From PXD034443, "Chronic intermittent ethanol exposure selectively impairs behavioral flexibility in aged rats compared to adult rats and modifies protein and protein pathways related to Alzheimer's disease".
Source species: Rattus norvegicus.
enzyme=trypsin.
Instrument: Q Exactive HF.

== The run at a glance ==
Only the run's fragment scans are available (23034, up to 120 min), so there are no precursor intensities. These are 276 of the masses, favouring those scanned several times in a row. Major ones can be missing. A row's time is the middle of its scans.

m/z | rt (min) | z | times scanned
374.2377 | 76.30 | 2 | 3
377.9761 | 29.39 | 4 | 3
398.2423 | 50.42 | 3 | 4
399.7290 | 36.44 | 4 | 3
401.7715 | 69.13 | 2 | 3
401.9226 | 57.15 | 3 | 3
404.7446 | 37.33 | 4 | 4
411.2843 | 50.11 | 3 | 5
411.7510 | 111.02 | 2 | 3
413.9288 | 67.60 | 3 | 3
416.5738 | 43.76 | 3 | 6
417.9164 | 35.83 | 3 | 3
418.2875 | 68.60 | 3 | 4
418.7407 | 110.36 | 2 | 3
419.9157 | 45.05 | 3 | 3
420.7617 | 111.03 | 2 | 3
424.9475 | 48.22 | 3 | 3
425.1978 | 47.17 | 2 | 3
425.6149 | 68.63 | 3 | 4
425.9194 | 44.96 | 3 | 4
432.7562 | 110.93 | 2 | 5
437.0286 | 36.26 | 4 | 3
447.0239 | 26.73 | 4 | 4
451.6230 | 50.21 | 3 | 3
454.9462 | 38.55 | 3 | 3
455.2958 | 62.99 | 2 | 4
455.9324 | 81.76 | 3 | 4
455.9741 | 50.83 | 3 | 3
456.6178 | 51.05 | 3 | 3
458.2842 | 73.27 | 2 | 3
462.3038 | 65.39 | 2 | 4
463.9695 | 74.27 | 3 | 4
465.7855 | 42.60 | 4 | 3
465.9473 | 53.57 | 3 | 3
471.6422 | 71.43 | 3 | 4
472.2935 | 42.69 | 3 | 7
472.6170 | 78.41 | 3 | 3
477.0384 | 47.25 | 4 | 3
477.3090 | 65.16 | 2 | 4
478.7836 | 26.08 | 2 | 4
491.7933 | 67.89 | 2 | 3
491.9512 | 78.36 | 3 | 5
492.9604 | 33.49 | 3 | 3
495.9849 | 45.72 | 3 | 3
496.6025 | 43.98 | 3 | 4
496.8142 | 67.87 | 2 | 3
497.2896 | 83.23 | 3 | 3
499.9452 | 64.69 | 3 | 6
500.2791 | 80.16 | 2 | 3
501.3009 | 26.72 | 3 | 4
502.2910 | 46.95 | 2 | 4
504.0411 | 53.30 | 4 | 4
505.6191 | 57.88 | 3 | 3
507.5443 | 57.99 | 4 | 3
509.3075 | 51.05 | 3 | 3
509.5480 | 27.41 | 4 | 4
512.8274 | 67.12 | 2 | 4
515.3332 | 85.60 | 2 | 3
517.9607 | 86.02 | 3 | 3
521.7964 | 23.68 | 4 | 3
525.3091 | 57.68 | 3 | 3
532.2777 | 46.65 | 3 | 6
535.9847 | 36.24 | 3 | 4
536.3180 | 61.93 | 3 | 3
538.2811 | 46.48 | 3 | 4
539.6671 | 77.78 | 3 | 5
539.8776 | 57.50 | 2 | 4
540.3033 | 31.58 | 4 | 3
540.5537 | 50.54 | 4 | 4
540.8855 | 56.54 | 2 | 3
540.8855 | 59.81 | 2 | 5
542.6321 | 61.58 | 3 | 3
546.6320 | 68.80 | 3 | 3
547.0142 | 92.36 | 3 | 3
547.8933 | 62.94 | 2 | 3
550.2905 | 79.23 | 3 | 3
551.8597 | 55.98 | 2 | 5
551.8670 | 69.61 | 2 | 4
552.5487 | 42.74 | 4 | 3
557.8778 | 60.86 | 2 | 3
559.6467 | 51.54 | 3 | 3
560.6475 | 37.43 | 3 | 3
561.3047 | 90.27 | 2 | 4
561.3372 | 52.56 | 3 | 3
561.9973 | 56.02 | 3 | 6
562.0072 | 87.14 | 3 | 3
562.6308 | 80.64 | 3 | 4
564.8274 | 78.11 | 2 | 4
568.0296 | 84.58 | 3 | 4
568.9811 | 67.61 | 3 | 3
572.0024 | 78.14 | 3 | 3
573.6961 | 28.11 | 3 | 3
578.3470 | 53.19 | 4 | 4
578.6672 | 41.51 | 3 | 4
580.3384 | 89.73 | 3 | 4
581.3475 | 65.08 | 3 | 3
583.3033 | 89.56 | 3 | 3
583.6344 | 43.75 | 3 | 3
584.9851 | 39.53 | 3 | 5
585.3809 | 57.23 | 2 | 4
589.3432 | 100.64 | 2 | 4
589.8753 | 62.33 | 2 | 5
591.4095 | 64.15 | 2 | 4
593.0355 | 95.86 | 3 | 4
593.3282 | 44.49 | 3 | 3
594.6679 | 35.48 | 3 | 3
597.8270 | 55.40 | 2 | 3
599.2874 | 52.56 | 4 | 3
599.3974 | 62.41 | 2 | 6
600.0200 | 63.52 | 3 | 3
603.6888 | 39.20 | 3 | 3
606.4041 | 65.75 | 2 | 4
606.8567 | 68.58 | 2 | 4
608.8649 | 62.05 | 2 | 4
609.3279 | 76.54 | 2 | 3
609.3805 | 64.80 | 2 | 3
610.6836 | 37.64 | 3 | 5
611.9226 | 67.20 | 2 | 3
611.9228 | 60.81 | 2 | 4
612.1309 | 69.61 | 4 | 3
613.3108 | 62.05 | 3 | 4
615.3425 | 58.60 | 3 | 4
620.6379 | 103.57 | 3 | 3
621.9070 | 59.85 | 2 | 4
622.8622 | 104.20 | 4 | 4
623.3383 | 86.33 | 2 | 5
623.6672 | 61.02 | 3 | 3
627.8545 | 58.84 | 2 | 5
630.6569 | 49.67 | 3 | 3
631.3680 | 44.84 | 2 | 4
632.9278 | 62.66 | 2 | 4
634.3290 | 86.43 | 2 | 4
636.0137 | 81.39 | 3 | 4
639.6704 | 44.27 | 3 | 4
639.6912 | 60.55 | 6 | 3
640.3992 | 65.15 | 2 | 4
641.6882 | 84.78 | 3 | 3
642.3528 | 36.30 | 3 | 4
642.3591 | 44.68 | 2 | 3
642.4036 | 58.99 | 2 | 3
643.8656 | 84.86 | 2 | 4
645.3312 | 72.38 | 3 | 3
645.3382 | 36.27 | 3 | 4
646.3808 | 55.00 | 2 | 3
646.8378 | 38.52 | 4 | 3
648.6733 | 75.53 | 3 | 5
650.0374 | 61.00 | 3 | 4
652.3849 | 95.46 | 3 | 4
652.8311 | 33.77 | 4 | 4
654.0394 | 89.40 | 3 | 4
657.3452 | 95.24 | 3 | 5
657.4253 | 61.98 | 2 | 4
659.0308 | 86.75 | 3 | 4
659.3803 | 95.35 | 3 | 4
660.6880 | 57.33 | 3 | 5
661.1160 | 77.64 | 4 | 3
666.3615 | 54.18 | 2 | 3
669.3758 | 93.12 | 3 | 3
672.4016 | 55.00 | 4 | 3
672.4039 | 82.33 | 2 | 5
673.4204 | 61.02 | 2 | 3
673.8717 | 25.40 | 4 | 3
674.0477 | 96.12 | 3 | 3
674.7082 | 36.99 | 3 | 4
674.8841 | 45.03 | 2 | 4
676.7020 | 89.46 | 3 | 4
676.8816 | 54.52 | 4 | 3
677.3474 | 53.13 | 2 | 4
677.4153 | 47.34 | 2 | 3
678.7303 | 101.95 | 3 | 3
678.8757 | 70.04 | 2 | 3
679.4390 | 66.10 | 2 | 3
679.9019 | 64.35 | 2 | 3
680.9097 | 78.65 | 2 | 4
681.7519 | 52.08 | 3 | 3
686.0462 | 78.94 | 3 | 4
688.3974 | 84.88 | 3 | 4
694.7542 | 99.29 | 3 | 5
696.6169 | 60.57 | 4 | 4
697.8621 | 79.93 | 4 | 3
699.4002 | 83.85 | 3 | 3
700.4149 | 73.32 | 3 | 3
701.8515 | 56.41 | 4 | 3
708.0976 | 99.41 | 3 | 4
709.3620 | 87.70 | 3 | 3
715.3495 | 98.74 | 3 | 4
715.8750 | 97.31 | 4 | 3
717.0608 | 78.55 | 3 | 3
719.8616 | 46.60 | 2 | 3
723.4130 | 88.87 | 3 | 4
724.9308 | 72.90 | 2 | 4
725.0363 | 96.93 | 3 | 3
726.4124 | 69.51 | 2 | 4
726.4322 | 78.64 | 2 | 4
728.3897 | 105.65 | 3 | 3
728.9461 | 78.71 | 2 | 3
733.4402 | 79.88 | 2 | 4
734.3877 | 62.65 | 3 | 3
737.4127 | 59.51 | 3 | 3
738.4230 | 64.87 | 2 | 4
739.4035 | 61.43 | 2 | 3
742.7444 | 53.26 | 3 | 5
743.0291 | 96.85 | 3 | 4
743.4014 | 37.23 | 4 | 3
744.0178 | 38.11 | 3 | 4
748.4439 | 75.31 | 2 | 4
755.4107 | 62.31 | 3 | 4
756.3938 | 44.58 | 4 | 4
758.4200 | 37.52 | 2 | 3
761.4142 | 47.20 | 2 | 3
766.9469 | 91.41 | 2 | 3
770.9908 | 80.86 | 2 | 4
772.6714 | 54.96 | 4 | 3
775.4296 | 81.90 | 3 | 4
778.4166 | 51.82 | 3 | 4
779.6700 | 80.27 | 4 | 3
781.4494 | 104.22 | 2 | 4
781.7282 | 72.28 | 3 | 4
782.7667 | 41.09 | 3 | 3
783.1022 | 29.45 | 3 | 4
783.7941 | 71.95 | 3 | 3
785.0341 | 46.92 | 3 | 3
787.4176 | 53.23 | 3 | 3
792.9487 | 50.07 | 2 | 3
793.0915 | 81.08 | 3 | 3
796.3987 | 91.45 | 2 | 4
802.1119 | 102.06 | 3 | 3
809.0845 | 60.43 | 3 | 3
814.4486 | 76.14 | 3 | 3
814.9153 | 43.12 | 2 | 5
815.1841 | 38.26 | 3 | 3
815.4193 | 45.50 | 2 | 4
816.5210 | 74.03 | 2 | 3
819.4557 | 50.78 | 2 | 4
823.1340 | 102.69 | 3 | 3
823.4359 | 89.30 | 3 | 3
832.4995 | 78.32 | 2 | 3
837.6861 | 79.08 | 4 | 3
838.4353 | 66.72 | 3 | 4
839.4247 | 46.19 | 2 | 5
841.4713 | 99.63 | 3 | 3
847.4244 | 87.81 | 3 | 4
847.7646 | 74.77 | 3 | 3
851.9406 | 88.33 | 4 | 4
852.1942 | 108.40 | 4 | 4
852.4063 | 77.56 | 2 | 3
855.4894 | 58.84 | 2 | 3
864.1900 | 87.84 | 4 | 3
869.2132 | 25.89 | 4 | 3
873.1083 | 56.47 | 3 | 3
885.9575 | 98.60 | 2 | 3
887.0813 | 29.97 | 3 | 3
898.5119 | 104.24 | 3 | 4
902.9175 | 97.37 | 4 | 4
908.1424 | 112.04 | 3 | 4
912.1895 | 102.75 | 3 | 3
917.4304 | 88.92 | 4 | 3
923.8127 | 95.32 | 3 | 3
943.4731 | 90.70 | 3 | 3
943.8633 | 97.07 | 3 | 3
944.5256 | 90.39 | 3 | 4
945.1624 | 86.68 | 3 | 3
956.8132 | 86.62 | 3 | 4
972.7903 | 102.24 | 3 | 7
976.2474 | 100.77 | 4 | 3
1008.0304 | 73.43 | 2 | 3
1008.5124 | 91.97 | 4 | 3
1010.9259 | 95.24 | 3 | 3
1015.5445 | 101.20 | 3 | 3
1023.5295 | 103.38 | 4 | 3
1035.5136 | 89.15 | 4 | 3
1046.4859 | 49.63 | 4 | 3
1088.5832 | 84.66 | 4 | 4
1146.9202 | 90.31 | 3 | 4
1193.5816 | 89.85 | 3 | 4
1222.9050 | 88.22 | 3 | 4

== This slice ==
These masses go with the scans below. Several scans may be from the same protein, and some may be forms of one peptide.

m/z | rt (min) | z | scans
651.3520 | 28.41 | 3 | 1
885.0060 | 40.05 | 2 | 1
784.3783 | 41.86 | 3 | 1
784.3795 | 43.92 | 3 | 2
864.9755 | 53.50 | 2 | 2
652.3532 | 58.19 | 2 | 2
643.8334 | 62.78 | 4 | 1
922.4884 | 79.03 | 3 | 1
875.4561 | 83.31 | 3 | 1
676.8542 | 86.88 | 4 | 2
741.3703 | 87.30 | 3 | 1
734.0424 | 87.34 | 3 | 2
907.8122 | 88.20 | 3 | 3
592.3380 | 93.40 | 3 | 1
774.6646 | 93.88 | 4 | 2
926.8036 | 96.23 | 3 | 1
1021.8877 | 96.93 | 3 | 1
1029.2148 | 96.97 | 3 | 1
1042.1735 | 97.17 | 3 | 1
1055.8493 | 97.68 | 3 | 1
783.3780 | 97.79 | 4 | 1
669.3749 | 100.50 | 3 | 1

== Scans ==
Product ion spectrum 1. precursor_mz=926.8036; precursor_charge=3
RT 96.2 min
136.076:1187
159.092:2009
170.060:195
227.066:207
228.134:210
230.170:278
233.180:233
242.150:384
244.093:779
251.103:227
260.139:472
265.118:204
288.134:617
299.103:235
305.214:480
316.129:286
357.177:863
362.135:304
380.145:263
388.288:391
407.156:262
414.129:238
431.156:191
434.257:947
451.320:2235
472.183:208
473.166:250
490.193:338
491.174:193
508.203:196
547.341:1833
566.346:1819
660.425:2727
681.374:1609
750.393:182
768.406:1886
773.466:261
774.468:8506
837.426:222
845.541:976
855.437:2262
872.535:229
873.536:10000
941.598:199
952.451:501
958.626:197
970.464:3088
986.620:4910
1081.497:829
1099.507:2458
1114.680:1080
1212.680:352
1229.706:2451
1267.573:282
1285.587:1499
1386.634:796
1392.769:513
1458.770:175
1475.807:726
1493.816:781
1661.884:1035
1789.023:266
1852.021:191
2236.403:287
Peaks accounted for:
451.320: y1
566.346: y2
681.374: y3
768.406: y4
855.437: y5
970.464: y6
1099.507: y7
1285.587: y8
1386.634: y9
434.257: b1
547.341: b2
660.425: b3
774.468: b4
873.536: b5
986.620: b6
1114.680: b7
1229.706: b8
1392.769: b9
1493.816: b10
750.393: y4-18
837.426: y5-18
952.451: y6-18
1081.497: y7-18
1267.573: y8-18
1212.680: b8-17
1475.807: b10-18
1661.884: b11-18
845.541: a5
958.626: a6
228.134: internal LN
242.150: internal IQ
244.093: internal QD
260.139: internal TW-28
265.118: internal YT
288.134: internal TW
316.129: internal WE
357.177: internal IQD
362.135: internal DYT-18
380.145: internal DYT
407.156: internal QDY
431.156: internal WED
508.203: internal QDYT
136.076: immonium Y
159.092: immonium W
305.214: intact tag
Best match: (tmtpro)-ELLNVIQDYTWEDSSDDK(tmtpro) 99%
Protein: VPS35 endosomal protein-sorting factor-like (Vps35l, Q5XI83)

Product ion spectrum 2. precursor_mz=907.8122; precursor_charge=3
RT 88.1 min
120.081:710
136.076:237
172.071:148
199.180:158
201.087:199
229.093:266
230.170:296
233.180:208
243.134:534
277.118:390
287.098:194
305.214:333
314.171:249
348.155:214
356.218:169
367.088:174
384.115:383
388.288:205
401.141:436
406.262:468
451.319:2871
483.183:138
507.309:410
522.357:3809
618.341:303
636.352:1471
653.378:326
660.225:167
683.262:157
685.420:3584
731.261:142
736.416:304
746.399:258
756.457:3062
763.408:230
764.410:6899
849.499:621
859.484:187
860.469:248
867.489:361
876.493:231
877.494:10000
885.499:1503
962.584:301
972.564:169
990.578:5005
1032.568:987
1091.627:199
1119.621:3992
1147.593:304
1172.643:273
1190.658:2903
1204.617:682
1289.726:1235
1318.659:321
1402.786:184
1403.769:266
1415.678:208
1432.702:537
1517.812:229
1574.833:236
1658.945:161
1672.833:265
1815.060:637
Peaks accounted for:
451.319: y1
522.357: y2
685.420: y3
756.457: y4
885.499: y5
1032.568: y6
1147.593: y7
1204.617: y8
1318.659: y9
1432.702: y10
406.262: b1
507.309: b2
636.352: b3
764.410: b4
877.494: b5
990.578: b6
1119.621: b7
1190.658: b8
1289.726: b9
1403.769: b10
1517.812: b11
1574.833: b12
867.489: y5-18
1415.678: y10-17
618.341: b3-18
746.399: b4-18
859.484: b5-18
860.469: b5-17
972.564: b6-18
1172.643: b8-18
1672.833: b13-17
736.416: a4
849.499: a5
962.584: a6
1091.627: a7
172.071: internal NG
201.087: internal EA
229.093: internal NN
243.134: internal IE
277.118: internal FE
287.098: internal NGD
314.171: internal IEA
348.155: internal FEA
356.218: internal LIE
401.141: internal NNGD
120.081: immonium F
136.076: immonium Y
305.214: intact tag
Best match: (tmtpro)-TTEQLIEAVNNGDFEAYAK(tmtpro) 99%
Protein: Calcium/calmodulin-dependent protein kinase type II subunit beta (Camk2b, P08413)

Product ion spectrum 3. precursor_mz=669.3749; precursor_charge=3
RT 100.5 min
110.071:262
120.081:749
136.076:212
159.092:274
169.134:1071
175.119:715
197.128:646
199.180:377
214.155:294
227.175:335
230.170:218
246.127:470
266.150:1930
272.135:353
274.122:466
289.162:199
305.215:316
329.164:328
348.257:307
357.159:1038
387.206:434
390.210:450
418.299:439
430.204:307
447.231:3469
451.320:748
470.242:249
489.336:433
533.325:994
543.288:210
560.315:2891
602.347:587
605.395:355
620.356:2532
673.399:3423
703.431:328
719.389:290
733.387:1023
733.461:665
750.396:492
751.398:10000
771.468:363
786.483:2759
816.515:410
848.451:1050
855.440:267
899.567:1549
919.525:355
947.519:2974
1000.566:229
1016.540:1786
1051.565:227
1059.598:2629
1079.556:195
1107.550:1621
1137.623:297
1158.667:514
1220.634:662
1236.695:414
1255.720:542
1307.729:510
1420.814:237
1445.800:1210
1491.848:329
Peaks accounted for:
175.119: y1
289.162: y2
390.210: y3
447.231: y4
560.315: y5
673.399: y6
786.483: y7
899.567: y8
1059.598: y9
1158.667: y10
1255.720: y11
418.299: b1
533.325: b2
620.356: b3
751.398: b4
848.451: b5
947.519: b6
1107.550: b7
1220.634: b8
272.135: y2-17
430.204: y4-17
543.288: y5-17
602.347: b3-18
733.387: b4-18
919.525: a6
1079.556: a7
169.134: internal PV-28
197.128: internal PV
199.180: internal LL-28
227.175: internal LL
246.127: internal C(cam)L-28
274.122: internal C(cam)L
357.159: internal PVC(cam)
387.206: internal C(cam)LL
470.242: internal PVC(cam)L
305.215: intact tag
Best match: (tmtpro)-LDSMPVC(cam)LLLLGTNR 99%
Protein: Vacuolar fusion protein MON1 homolog (Mon1b, A0A8I6G3S1)

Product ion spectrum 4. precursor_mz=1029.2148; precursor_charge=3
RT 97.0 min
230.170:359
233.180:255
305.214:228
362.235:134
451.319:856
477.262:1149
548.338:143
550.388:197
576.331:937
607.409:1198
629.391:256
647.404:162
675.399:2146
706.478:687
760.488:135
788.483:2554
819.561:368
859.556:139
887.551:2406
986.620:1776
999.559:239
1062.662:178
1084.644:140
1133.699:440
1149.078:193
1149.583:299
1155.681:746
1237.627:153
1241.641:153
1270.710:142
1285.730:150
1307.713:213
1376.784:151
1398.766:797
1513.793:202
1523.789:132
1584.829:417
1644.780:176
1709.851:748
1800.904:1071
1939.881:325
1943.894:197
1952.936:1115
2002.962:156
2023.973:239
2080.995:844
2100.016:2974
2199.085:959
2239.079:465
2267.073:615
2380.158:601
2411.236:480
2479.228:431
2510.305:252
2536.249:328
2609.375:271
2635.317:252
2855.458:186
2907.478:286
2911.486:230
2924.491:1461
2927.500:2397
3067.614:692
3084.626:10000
Peaks accounted for:
451.319: y1
550.388: y2
607.409: y3
706.478: y4
819.561: y5
1062.662: y7
1133.699: y8
1376.784: y10
1513.793: y11
1584.829: y12
1800.904: y14
2002.962: y16
2100.016: y17
2199.085: y18
1149.583: y19^2
2411.236: y20
2510.305: y21
2609.375: y22
362.235: b1
477.262: b2
576.331: b3
675.399: b4
788.483: b5
887.551: b6
986.620: b7
1285.730: b10
1709.851: b14
1952.936: b16
2023.973: b17
2080.995: b18
2267.073: b19
2380.158: b20
2479.228: b21
2536.249: b22
2635.317: b23
548.338: a3
647.404: a4
760.488: a5
859.556: a6
2239.079: a19
305.214: intact tag
Best match: (tmtpro)-GDVVLVVPSDSEADQDAGWLVGVK(tmtpro), carrying a sodium ion in place of a proton (+21.982 Da) at an undetermined site 90%
Protein: Amphiphysin (Amph, O08838)

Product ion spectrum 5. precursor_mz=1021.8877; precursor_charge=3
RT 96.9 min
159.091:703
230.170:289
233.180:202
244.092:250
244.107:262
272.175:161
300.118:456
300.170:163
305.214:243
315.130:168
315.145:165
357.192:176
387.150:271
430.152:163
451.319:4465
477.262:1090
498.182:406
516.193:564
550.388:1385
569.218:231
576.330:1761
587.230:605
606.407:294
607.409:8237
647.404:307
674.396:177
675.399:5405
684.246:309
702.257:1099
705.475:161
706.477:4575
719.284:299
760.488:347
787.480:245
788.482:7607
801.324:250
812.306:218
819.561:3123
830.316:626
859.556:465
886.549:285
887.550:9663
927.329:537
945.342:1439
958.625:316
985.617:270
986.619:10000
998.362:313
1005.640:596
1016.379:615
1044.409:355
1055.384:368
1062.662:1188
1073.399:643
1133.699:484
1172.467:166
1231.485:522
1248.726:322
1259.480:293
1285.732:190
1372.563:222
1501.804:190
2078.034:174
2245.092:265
Relative to scan 4, this peptide measures about 21.98 Da lighter. Recurring here: scan 4's b10, y1, y2, y3, y4, y5, y7 and y8. Moved by the same mass: that scan's b19 to 2245.092, y17 to 2078.034.
Peaks accounted for:
451.319: y1
550.388: y2
607.409: y3
706.477: y4
819.561: y5
1005.640: y6
1062.662: y7
1133.699: y8
1248.726: y9
2078.034: y17
477.262: b2
576.330: b3
675.399: b4
788.482: b5
887.550: b6
986.619: b7
1285.732: b10
1501.804: b12
2245.092: b19
647.404: a4
760.488: a5
859.556: a6
958.625: a7
244.092: internal DQ
244.107: internal GW
272.175: internal WL-28
300.118: internal PSD
300.170: internal WL
315.130: internal ADQ
315.145: internal AGW
357.192: internal GWL
387.150: internal PSDS
516.193: internal PSDSE
587.230: internal PSDSEA
159.091: immonium W
305.214: intact tag
Best match: (tmtpro)-GDVVLVVPSDSEADQDAGWLVGVK(tmtpro) 99%
Protein: Amphiphysin (Amph, O08838)

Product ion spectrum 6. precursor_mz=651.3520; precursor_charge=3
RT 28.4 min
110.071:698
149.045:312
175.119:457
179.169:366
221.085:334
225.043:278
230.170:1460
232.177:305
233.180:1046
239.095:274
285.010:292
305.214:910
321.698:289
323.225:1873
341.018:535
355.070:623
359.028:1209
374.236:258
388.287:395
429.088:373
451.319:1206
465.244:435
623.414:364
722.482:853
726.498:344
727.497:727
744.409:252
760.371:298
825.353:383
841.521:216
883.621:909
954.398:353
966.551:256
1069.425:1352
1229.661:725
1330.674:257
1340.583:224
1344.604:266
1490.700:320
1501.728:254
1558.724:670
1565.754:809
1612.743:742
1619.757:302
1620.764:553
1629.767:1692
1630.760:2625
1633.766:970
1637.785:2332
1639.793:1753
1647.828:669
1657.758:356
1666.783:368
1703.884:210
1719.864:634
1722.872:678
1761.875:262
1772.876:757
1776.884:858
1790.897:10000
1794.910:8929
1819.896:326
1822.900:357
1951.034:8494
Peaks accounted for:
451.319: y1
883.621: y2
744.409: y7^2
465.244: b1
825.353: b4
954.398: b5
1069.425: b6
1501.728: b7
305.214: intact tag
Best match: (tmtpro)-C(cam)C(cam)AEEDK(tmtpro)K(tmtpro) 90%
Protein: PHD finger protein 3 (Phf3, D3ZKI5)

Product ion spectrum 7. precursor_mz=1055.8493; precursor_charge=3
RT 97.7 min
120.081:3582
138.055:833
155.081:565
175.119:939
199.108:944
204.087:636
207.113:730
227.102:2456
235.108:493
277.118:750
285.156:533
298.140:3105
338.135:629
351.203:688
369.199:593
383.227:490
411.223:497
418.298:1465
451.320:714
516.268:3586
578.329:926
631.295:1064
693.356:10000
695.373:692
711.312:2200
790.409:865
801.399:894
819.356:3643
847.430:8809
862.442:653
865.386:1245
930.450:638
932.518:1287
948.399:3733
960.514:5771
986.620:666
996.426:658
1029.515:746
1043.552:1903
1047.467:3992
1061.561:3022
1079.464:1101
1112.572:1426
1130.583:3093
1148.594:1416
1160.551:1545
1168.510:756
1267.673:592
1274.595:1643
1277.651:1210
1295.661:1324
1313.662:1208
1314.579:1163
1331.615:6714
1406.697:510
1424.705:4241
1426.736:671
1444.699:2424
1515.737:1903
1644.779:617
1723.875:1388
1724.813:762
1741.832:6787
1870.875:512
Peaks accounted for:
175.119: y1
369.199: y2
516.268: y3
631.295: y4
819.356: y6
948.399: y7
1047.467: y8
1160.551: y9
1274.595: y10
1331.615: y11
1444.699: y12
1515.737: y13
1644.779: y14
1741.832: y15
1870.875: y16
418.298: b1
578.329: b2
693.356: b3
790.409: b4
847.430: b5
960.514: b6
1061.561: b7
1148.594: b8
1295.661: b9
1424.705: b10
1314.579: y11-17
1724.813: y15-17
1043.552: b7-18
1130.583: b8-18
1277.651: b9-18
1406.697: b10-18
932.518: a6
1267.673: a9
155.081: internal PG
199.108: internal EP-28
207.113: internal SF-28
227.102: internal EP
235.108: internal SF
277.118: internal FE
285.156: internal LGN
298.140: internal PEA
411.223: internal PEAL
120.081: immonium F
Best match: (tmtpro)-IC(cam)DPGLTSFEPEALGNLVEGMDFH(cam)R 90%
Protein: Calcium/calmodulin-dependent protein kinase type II subunit beta (Camk2b, P08413)

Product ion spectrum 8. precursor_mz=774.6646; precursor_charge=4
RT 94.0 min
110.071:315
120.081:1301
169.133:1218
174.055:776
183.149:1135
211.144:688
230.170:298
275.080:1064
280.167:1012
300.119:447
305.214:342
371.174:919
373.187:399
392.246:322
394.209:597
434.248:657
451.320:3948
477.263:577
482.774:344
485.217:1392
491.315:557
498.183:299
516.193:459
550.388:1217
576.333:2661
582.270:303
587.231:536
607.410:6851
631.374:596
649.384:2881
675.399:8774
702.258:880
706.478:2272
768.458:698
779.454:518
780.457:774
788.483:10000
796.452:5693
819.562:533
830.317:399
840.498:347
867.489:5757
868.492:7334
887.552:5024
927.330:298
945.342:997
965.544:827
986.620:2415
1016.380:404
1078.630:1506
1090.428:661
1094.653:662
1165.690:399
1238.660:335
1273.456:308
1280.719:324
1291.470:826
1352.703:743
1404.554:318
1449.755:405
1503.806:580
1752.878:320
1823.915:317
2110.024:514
Against scan 5, the neutral mass is about 31.99 Da heavier. Recurring here: scan 5's b5, b6, b7, y1, y2, y3, y4 and y5. Shifted by that mass: that scan's y7 to 1094.653, y8 to 1165.690, y9 to 1280.719, y17 to 2110.024.
Peaks accounted for:
451.320: y1
550.388: y2
607.410: y3
706.478: y4
819.562: y5
1094.653: y7
1165.690: y8
1280.719: y9
2110.024: y17
477.263: b2
576.333: b3
675.399: b4
788.483: b5
887.552: b6
986.620: b7
300.119: internal PSD
516.193: internal PSDSE
587.231: internal PSDSEA
305.214: intact tag
Best match: (tmtpro)-GDVVLVVPSDSEADQDAGW(diox)LVGVK(tmtpro) 90%
Protein: Amphiphysin (Amph, O08838)

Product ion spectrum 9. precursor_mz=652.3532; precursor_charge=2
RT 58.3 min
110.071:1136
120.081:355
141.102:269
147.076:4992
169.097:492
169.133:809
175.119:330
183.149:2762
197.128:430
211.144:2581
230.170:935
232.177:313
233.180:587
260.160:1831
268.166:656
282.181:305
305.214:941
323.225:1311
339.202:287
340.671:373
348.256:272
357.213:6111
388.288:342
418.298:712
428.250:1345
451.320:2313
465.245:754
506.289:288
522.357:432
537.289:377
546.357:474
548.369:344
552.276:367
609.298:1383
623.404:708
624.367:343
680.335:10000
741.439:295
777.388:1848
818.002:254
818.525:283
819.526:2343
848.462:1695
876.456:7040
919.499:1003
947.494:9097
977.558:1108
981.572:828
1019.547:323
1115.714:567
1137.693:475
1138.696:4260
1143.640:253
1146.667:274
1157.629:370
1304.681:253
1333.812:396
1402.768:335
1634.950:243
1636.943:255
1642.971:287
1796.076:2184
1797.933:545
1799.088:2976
Peaks accounted for:
147.076: y1
260.160: y2
357.213: y3
428.250: y4
624.367: y6
465.245: b1
552.276: b2
609.298: b3
680.335: b4
777.388: b5
876.456: b6
947.494: b7
1157.629: b9
339.202: y3-18
848.462: a6
919.499: a7
141.102: internal AP-28
169.097: internal AP
169.133: internal PV-28
183.149: internal PL-28
197.128: internal PV
211.144: internal PL
268.166: internal APV
282.181: internal APL
305.214: intact tag
Best match: (tmtpro)-C(cam)SGAPVAPLQ 99%
Protein: Calcium/calmodulin-dependent protein kinase type II subunit beta (Camk2b, P08413)

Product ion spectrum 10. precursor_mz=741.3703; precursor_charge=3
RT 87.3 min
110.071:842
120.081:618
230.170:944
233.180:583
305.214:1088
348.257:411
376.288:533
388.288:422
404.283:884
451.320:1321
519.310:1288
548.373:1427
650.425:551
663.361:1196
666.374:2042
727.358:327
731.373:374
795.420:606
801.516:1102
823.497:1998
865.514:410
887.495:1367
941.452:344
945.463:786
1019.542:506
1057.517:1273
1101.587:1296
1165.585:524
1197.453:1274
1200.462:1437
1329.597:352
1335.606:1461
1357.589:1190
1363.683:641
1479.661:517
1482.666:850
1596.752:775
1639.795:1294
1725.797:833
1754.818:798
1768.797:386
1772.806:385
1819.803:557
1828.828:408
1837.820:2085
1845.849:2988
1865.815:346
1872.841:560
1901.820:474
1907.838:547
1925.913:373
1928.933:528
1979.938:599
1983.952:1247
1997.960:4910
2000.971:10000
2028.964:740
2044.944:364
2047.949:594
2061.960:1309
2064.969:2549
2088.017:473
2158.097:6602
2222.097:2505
Peaks accounted for:
451.320: y1
865.514: y5
1165.585: y7
404.283: b1
519.310: b2
666.374: b3
795.420: b4
1057.517: b6
1357.589: b8
801.516: y5-64
1101.587: y7-64
1363.683: y9-64
1639.795: y11-64
1754.818: y12-64
376.288: a1
1329.597: a8
2222.097: precursor
120.081: immonium F
305.214: intact tag
Best match: (tmtpro)-VDFEFDYDGPLM(ox)K(tmtpro) with a sodium ion in place of a proton (+21.982 Da) (unlocalised) 35%; alternatively anything else 65%
Protein: 4-aminobutyrate aminotransferase, mitochondrial (Abat, P50554), if the peptide is right

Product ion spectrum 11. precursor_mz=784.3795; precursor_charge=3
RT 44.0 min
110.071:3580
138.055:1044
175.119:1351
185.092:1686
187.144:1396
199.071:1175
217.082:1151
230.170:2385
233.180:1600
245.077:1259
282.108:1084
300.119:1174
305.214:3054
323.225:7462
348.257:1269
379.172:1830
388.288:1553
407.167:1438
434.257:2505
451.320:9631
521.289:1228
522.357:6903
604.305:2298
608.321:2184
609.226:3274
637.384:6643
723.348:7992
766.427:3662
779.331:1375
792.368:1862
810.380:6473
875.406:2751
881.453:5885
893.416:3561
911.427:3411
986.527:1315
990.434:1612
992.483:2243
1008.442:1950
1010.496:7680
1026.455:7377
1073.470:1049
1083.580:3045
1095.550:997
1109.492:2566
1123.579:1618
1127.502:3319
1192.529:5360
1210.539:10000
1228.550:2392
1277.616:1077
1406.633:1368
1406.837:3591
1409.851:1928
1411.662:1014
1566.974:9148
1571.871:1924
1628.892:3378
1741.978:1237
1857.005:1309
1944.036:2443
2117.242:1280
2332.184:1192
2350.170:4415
Peaks accounted for:
451.320: y1
522.357: y2
637.384: y3
766.427: y4
881.453: y5
1010.496: y6
1123.579: y7
434.257: b1
521.289: b2
608.321: b3
723.348: b4
810.380: b5
911.427: b6
1026.455: b7
1127.502: b8
1228.550: b9
992.483: y6-18
604.305: y8-17^2
792.368: b5-18
893.416: b6-18
1008.442: b7-18
1109.492: b8-18
1210.539: b9-18
199.071: internal TN(deam)-18
217.082: internal TN(deam)
245.077: internal ED
305.214: intact tag
Best match: (tmtpro)-ESSDSTN(deam)TTIEDEDAK(tmtpro) 99%
Protein: Calcium/calmodulin-dependent protein kinase type II subunit beta (Camk2b, P08413)

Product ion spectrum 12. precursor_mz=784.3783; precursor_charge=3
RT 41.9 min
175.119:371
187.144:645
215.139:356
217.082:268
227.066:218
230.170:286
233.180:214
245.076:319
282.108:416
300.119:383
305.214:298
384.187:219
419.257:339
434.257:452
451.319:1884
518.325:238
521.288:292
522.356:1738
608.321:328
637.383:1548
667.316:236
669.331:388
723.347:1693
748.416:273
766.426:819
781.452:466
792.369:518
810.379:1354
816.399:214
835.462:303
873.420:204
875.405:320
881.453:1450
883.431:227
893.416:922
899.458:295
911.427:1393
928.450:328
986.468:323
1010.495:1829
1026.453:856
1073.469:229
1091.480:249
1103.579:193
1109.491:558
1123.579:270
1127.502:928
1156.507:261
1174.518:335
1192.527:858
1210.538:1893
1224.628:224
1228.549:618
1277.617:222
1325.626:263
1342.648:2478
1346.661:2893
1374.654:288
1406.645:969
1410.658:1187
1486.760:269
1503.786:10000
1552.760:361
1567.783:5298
Same precursor as scan 11, but 2 min earlier. Recurring here: scan 11's b9, y1, y2, y3, y4, y5, y6 and y7.
Peaks accounted for:
451.319: y1
522.356: y2
637.383: y3
766.426: y4
881.453: y5
1010.495: y6
1123.579: y7
1224.628: y8
434.257: b1
521.288: b2
608.321: b3
723.347: b4
810.379: b5
911.427: b6
1026.453: b7
1127.502: b8
1228.549: b9
748.416: y4-18
792.369: b5-18
893.416: b6-18
1109.491: b8-18
1210.538: b9-18
883.431: a6
305.214: intact tag
Best match: (tmtpro)-ESSDSTN(deam)TTIEDEDAK(tmtpro) 99%
Protein: Calcium/calmodulin-dependent protein kinase type II subunit beta (Camk2b, P08413)

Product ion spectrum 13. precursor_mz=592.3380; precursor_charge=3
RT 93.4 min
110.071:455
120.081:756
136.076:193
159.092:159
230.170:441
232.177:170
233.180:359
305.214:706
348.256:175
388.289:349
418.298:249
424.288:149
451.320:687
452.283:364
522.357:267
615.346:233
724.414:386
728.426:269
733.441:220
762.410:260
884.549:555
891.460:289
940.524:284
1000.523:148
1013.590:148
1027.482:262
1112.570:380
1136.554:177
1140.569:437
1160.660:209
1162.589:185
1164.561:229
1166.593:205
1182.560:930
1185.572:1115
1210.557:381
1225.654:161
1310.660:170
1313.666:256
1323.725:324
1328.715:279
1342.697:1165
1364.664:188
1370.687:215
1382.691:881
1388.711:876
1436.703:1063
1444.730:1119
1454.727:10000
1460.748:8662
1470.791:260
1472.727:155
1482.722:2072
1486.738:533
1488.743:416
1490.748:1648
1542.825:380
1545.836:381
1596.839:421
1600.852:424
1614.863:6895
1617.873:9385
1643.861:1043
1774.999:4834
Peaks accounted for: -
Best match: unidentified

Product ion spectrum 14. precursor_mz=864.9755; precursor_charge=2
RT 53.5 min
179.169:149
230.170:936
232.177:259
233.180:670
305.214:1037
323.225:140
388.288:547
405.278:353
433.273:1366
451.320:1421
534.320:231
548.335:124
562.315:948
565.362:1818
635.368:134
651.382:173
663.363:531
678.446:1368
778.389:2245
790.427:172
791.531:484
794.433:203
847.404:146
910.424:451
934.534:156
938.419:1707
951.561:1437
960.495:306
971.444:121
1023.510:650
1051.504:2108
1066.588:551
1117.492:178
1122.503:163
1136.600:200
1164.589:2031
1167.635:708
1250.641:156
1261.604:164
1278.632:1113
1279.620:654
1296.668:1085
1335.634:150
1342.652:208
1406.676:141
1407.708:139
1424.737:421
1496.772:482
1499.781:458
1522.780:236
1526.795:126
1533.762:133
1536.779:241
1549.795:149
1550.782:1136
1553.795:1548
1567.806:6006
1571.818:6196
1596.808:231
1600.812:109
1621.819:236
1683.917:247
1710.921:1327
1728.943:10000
Peaks accounted for:
451.320: y1
565.362: y2
678.446: y3
791.531: y4
951.561: y5
1066.588: y6
1167.635: y7
1296.668: y8
433.273: b1
562.315: b2
663.363: b3
778.389: b4
938.419: b5
1051.504: b6
1164.589: b7
1278.632: b8
548.335: y2-17
934.534: y5-17
1261.604: b8-17
405.278: a1
534.320: a2
635.368: a3
910.424: a5
1023.510: a6
1136.600: a7
1250.641: a8
1728.943: precursor
305.214: intact tag
Best match: (tmtpro)-QETDC(cam)LLNK(tmtpro) 99%
Protein: Spermine synthase (Sms, Q3MIE9)

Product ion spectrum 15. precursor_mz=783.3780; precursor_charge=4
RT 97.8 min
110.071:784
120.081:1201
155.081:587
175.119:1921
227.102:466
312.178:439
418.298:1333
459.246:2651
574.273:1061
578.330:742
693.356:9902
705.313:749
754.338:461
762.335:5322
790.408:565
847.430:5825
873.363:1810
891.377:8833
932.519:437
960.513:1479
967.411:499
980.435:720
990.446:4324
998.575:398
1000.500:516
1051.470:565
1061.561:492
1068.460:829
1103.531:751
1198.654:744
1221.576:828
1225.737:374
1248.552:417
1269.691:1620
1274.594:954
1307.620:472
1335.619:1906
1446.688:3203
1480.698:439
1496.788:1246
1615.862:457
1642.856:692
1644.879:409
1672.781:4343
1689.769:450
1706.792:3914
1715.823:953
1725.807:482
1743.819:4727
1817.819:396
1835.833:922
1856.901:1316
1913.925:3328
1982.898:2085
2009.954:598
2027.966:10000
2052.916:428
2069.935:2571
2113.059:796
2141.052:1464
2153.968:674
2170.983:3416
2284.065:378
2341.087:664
Relative to scan 7, this peptide measures about 35.04 Da lighter. Shared peaks include scan 7's b1, b2, b3, b4, b5, b6, b7 and y1. Shifted by that mass: that scan's y15 to 1706.792, y16 to 1835.833.
Peaks accounted for:
175.119: y1
312.178: y2
459.246: y3
574.273: y4
705.313: y5
762.335: y6
891.377: y7
990.446: y8
1103.531: y9
1274.594: y11
1706.792: y15
1835.833: y16
1982.898: y17
2069.935: y18
2170.983: y19
2284.065: y20
2341.087: y21
418.298: b1
578.330: b2
693.356: b3
790.408: b4
847.430: b5
960.513: b6
1061.561: b7
1672.781: b12
1743.819: b13
1856.901: b14
1913.925: b15
2027.966: b16
2141.052: b17
873.363: y7-18
1689.769: y15-17
1817.819: y16-18
2052.916: y18-17
2153.968: y19-17
1725.807: b13-18
2009.954: b16-18
932.519: a6
1715.823: a13
2113.059: a17
155.081: internal PG
227.102: internal EP
110.071: immonium H
120.081: immonium F
Best match: (tmtpro)-IC(cam)DPGLTSFEPEALGNLVEGMDFHR and a sodium ion in place of a proton (+21.982 Da), position not fixed by the fragments 90%
Protein: Calcium/calmodulin-dependent protein kinase type II subunit beta (Camk2b, P08413)

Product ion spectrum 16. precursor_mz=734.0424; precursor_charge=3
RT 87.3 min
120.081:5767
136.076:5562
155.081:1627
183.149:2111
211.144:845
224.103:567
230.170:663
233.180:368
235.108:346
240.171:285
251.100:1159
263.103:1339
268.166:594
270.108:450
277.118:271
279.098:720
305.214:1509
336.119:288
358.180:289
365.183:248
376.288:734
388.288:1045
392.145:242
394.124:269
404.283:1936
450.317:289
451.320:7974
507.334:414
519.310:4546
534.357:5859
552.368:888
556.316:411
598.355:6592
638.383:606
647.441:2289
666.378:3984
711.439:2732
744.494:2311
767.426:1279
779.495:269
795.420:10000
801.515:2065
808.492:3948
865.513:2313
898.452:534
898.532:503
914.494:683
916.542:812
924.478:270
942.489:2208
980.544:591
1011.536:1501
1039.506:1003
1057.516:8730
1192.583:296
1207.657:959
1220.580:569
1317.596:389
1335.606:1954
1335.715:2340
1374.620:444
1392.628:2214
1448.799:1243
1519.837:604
Peaks accounted for:
451.320: y1
598.355: y2
711.439: y3
808.492: y4
865.513: y5
980.544: y6
404.283: b1
519.310: b2
666.378: b3
795.420: b4
942.489: b5
1057.516: b6
1220.580: b7
1335.606: b8
1392.628: b9
534.357: y2-64
647.441: y3-64
744.494: y4-64
801.515: y5-64
916.542: y6-64
924.478: b5-18
1039.506: b6-18
1317.596: b8-18
1374.620: b9-18
376.288: a1
638.383: a3
767.426: a4
914.494: a5
1192.583: a7
155.081: internal GP
183.149: internal PL-28
211.144: internal PL
235.108: internal DF-28
251.100: internal DY-28
263.103: internal DF
268.166: internal GPL
270.108: internal DGP
277.118: internal FE
279.098: internal DY
336.119: internal YDG
358.180: internal PLM(ox)
392.145: internal DFE
394.124: internal DYD
120.081: immonium F
136.076: immonium Y
305.214: intact tag
Best match: (tmtpro)-VDFEFDYDGPLM(ox)K(tmtpro) 99%
Protein: 4-aminobutyrate aminotransferase, mitochondrial (Abat, P50554)

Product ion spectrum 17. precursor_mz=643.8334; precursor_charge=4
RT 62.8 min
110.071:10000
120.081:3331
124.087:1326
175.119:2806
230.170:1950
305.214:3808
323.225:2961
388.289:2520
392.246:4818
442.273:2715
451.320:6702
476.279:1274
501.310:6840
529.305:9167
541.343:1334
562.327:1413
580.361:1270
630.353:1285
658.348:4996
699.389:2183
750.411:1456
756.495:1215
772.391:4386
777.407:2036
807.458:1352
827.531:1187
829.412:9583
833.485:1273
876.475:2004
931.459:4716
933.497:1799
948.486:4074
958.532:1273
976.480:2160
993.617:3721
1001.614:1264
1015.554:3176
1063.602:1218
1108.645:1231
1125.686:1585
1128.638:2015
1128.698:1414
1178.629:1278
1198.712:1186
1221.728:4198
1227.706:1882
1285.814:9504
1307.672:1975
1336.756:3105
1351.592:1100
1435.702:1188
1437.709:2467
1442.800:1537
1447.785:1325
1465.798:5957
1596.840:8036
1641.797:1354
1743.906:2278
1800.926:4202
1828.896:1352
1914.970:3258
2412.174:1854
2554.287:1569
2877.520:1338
Peaks accounted for:
175.119: y1
993.617: y5
1108.645: y6
1221.728: y7
1336.756: y8
1465.798: y9
1596.840: y10
1743.906: y11
1800.926: y12
1914.970: y13
392.246: b1
529.305: b2
658.348: b3
772.391: b4
829.412: b5
976.480: b6
1351.592: b9
1447.785: y9-18
501.310: a2
630.353: a3
948.486: a6
110.071: immonium H
120.081: immonium F
305.214: intact tag
Best match: (tmtpro)-SHENGFMEDLDK(tmtpro)TWVR 99%
Protein: Glutamate receptor ionotropic, NMDA 1 (Grin1, P35439)

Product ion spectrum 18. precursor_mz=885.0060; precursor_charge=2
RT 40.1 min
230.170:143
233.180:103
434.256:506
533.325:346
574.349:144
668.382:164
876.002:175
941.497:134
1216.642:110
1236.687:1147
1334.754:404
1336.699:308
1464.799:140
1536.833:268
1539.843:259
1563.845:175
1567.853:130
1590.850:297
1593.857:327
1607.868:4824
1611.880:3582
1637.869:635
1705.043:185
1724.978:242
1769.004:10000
Peaks accounted for:
941.497: y5
1236.687: y8
668.382: y9^2
434.256: b1
533.325: b2
876.002: precursor-18^2
1769.004: precursor
Best match: (tmtpro)-EVPVVHTETK(tmtpro) plus a sodium ion in place of a proton (+21.982 Da), site not determined 40%; alternatively anything else 60%
Protein: Type II brain 4.1 minor isoform (Q9JMB2), if the peptide is right

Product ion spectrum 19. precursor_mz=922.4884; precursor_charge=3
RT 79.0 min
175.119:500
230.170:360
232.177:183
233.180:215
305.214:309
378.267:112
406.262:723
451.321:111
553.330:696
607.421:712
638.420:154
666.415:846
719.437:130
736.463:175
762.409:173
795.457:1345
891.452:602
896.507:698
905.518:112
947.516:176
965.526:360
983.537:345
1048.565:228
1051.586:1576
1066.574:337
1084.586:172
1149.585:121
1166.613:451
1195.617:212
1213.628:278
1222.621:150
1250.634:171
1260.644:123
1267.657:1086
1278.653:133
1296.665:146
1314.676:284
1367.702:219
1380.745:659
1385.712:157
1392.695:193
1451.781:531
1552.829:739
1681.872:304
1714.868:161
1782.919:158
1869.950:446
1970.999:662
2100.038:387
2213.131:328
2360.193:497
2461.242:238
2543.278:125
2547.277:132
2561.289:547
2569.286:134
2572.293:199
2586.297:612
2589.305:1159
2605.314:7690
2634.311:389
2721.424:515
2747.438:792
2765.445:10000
Peaks accounted for:
175.119: y1
607.421: y2
736.463: y3
1051.586: y5
1166.613: y6
1267.657: y7
1380.745: y8
1451.781: y9
1552.829: y10
1681.872: y11
1782.919: y12
1869.950: y13
1970.999: y14
2100.038: y15
2213.131: y16
2360.193: y17
406.262: b1
553.330: b2
666.415: b3
795.457: b4
896.507: b5
983.537: b6
1084.586: b7
1213.628: b8
1314.676: b9
1385.712: b10
1714.868: b13
719.437: y3-17
905.518: y4-17
1149.585: y6-17
1250.634: y7-17
965.526: b6-18
1066.574: b7-18
1195.617: b8-18
1296.665: b9-18
1367.702: b10-18
378.267: a1
638.420: a3
2765.445: precursor
305.214: intact tag
Best match: (tmtpro)-TFLETSTETALTN(deam)EWEK(tmtpro)R 99%
Protein: Type II brain 4.1 minor isoform (Q9JMB2)

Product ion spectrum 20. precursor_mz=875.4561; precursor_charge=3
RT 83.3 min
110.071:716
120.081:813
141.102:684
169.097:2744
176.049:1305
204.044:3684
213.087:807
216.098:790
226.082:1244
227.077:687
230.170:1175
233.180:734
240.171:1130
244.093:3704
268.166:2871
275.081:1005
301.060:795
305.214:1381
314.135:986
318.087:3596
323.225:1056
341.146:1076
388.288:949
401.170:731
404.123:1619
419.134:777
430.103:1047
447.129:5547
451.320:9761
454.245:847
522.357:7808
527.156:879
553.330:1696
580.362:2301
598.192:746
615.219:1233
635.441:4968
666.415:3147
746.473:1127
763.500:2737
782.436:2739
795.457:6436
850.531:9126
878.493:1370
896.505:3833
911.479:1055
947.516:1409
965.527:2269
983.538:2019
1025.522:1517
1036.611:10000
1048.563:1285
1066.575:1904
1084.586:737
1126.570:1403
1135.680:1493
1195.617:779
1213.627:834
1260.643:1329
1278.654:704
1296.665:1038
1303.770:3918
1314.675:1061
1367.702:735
Compared with scan 19, the neutral mass is about 141.10 Da lighter. Shared peaks include that scan's b2, b3, b4, b5, b6, b7, b8 and b9. Shifted by that mass: scan 19's y6 to 1025.522 (y5 here), y7 to 1126.570 (y6 here).
Peaks accounted for:
451.320: y1
580.362: y2
782.436: y3
911.479: y4
1025.522: y5
1126.570: y6
553.330: b2
666.415: b3
795.457: b4
896.505: b5
983.538: b6
1084.586: b7
1213.627: b8
1314.675: b9
878.493: b5-18
965.527: b6-18
1066.575: b7-18
1195.617: b8-18
1296.665: b9-18
1367.702: b10-18
120.081: immonium F
305.214: intact tag
Best match: (tmtpro)-TFLETSTETALTNEW(ox)EK(tmtpro) 90%
Protein: Type II brain 4.1 minor isoform (Q9JMB2)

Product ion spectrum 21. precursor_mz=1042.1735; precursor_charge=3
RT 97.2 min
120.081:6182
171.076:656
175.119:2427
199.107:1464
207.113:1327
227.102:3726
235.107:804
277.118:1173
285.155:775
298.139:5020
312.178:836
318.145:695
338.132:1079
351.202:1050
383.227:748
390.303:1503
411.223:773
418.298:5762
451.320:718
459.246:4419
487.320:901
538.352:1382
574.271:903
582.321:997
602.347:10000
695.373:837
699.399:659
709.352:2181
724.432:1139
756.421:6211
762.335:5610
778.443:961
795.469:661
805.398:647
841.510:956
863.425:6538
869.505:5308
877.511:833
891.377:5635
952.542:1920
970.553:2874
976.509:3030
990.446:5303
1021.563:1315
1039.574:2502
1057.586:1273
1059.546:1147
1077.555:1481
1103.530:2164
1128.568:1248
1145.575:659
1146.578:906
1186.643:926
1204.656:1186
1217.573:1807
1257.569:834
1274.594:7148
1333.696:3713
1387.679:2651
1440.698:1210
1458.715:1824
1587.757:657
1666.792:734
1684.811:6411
Peaks accounted for:
175.119: y1
312.178: y2
459.246: y3
574.271: y4
762.335: y6
891.377: y7
990.446: y8
1103.530: y9
1217.573: y10
1274.594: y11
1387.679: y12
1458.715: y13
1587.757: y14
1684.811: y15
418.298: b1
863.425: b5
976.509: b6
1077.555: b7
1440.698: b10
1666.792: b12
1257.569: y11-17
1059.546: b7-18
1146.578: b8-18
390.303: a1
171.076: internal P(ox)G
199.107: internal EP-28
207.113: internal SF-28
227.102: internal EP
235.107: internal SF
277.118: internal FE
285.155: internal LGN
298.139: internal PEA
411.223: internal PEAL
120.081: immonium F
Best match: (tmtpro)-IC(cam)DP(ox)GLTSFEPEALGNLVEGMDFHR 30%; alternatively anything else 70%
Protein: Calcium/calmodulin-dependent protein kinase type II subunit beta (Camk2b, P08413), if the peptide is right

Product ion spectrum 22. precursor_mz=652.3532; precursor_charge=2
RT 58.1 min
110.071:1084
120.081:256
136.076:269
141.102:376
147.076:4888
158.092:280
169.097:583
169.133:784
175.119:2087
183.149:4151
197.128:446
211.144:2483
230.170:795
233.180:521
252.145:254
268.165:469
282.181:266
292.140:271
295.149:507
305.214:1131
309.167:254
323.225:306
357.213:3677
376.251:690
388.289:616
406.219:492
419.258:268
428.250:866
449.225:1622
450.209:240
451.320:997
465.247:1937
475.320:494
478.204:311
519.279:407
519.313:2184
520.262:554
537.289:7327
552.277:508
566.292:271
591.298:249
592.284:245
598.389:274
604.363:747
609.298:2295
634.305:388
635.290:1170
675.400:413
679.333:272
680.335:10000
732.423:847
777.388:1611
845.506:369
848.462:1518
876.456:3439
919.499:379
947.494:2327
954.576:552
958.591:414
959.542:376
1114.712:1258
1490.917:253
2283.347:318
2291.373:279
Same precursor as scan 9 and at about the same time. Recurring here: that scan's b3, b4, b5, b6, b7, y1, y3 and y4.
Peaks accounted for:
147.076: y1
357.213: y3
428.250: y4
465.247: b1
552.277: b2
609.298: b3
680.335: b4
777.388: b5
876.456: b6
947.494: b7
848.462: a6
919.499: a7
141.102: internal AP-28
169.097: internal AP
169.133: internal PV-28
183.149: internal PL-28
197.128: internal PV
211.144: internal PL
268.165: internal APV
282.181: internal APL
305.214: intact tag
Best match: (tmtpro)-C(cam)SGAPVAPLQ 99%
Protein: Calcium/calmodulin-dependent protein kinase type II subunit beta (Camk2b, P08413)

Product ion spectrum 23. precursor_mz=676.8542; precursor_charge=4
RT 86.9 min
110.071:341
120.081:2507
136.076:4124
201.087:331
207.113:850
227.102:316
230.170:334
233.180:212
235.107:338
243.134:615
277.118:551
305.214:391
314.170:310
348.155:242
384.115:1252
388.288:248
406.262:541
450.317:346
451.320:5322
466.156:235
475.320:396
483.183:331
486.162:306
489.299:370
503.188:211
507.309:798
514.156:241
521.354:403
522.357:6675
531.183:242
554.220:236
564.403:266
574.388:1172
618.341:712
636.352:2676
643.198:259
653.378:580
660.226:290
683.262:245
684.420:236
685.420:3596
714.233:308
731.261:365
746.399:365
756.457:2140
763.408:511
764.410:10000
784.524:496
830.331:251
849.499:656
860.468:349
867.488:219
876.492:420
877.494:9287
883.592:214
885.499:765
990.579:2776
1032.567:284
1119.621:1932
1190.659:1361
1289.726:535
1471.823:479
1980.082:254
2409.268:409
Peaks accounted for:
451.320: y1
522.357: y2
685.420: y3
756.457: y4
885.499: y5
1032.567: y6
406.262: b1
507.309: b2
636.352: b3
764.410: b4
877.494: b5
990.579: b6
1119.621: b7
1190.659: b8
1289.726: b9
867.488: y5-18
489.299: b2-18
618.341: b3-18
746.399: b4-18
860.468: b5-17
849.499: a5
201.087: internal EA
207.113: internal AY-28
235.107: internal AY
243.134: internal IE
277.118: internal FE
314.170: internal IEA
348.155: internal FEA
384.115: internal NN(-nh3)GD
120.081: immonium F
136.076: immonium Y
305.214: intact tag
Best match: (tmtpro)-TTEQLIEAVNN(-nh3)GDFEAYAK(tmtpro) 35%; alternatively (tmtpro)-TTEQLIEAVN(-nh3)NGDFEAYAK(tmtpro) 35%; alternatively anything else 30%
Same sequence; the site is what is uncertain.
Protein: Calcium/calmodulin-dependent protein kinase type II subunit beta (Camk2b, P08413), if the peptide is right

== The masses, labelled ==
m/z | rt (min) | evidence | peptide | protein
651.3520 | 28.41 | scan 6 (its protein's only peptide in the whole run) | (tmtpro)-C(cam)C(cam)AEEDK(tmtpro)K(tmtpro) | Phf3 (rests on one peptide)
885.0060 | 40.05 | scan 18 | (tmtpro)-EVPVVHTETK(tmtpro) + a sodium ion in place of a proton (+21.982 Da) (site open) (only a guess) | Type II brain 4.1 minor isoform (Q9JMB2), if the peptide is right
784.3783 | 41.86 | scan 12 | (tmtpro)-ESSDSTN(deam)TTIEDEDAK(tmtpro) | Camk2b
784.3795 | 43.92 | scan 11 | (tmtpro)-ESSDSTN(deam)TTIEDEDAK(tmtpro) | Camk2b
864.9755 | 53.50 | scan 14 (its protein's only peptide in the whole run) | (tmtpro)-QETDC(cam)LLNK(tmtpro) | Sms (rests on one peptide)
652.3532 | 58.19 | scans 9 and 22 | (tmtpro)-C(cam)SGAPVAPLQ | Camk2b
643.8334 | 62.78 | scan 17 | (tmtpro)-SHENGFMEDLDK(tmtpro)TWVR | Grin1
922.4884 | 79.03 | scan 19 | (tmtpro)-TFLETSTETALTN(deam)EWEK(tmtpro)R | Type II brain 4.1 minor isoform (Q9JMB2)
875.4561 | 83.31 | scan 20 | (tmtpro)-TFLETSTETALTNEW(ox)EK(tmtpro) | Type II brain 4.1 minor isoform (Q9JMB2)
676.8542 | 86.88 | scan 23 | (tmtpro)-TTEQLIEAVNN(-nh3)GDFEAYAK(tmtpro) (only a guess) | Camk2b, if the peptide is right
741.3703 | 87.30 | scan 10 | (tmtpro)-VDFEFDYDGPLM(ox)K(tmtpro) with a sodium ion in place of a proton (+21.982 Da); the site is not settled (only a guess) | Abat, if the peptide is right
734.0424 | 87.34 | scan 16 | (tmtpro)-VDFEFDYDGPLM(ox)K(tmtpro) | Abat
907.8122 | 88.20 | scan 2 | (tmtpro)-TTEQLIEAVNNGDFEAYAK(tmtpro) | Camk2b
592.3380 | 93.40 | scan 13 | unassigned | -
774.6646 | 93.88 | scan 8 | (tmtpro)-GDVVLVVPSDSEADQDAGW(diox)LVGVK(tmtpro) | Amph
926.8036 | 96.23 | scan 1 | (tmtpro)-ELLNVIQDYTWEDSSDDK(tmtpro) | Vps35l
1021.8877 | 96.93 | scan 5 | (tmtpro)-GDVVLVVPSDSEADQDAGWLVGVK(tmtpro) | Amph
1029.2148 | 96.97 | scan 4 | (tmtpro)-GDVVLVVPSDSEADQDAGWLVGVK(tmtpro) with a sodium ion in place of a proton (+21.982 Da); the site is not settled | Amph
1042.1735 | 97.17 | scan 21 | (tmtpro)-IC(cam)DP(ox)GLTSFEPEALGNLVEGMDFHR (only a guess) | Camk2b, if the peptide is right
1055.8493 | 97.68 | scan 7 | (tmtpro)-IC(cam)DPGLTSFEPEALGNLVEGMDFH(cam)R | Camk2b
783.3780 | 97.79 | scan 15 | (tmtpro)-IC(cam)DPGLTSFEPEALGNLVEGMDFHR plus a sodium ion in place of a proton (+21.982 Da), site not determined | Camk2b
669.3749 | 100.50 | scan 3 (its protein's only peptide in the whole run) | (tmtpro)-LDSMPVC(cam)LLLLGTNR | Mon1b (rests on one peptide)

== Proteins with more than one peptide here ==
- Scans 2, 7, 9, 11, 12, 15 and 22: 4 peptides of Calcium/calmodulin-dependent protein kinase type II subunit beta (Camk2b, P08413). These scans cover residues 393-408, 417-460 and 533-542 of its 542 residues. Scans 21 and 23 may belong here too.
- Scans 19 and 20: 2 peptides of Type II brain 4.1 minor isoform (Q9JMB2). These scans cover residues 557-574 of its 963 residues. Scan 18 may belong here too.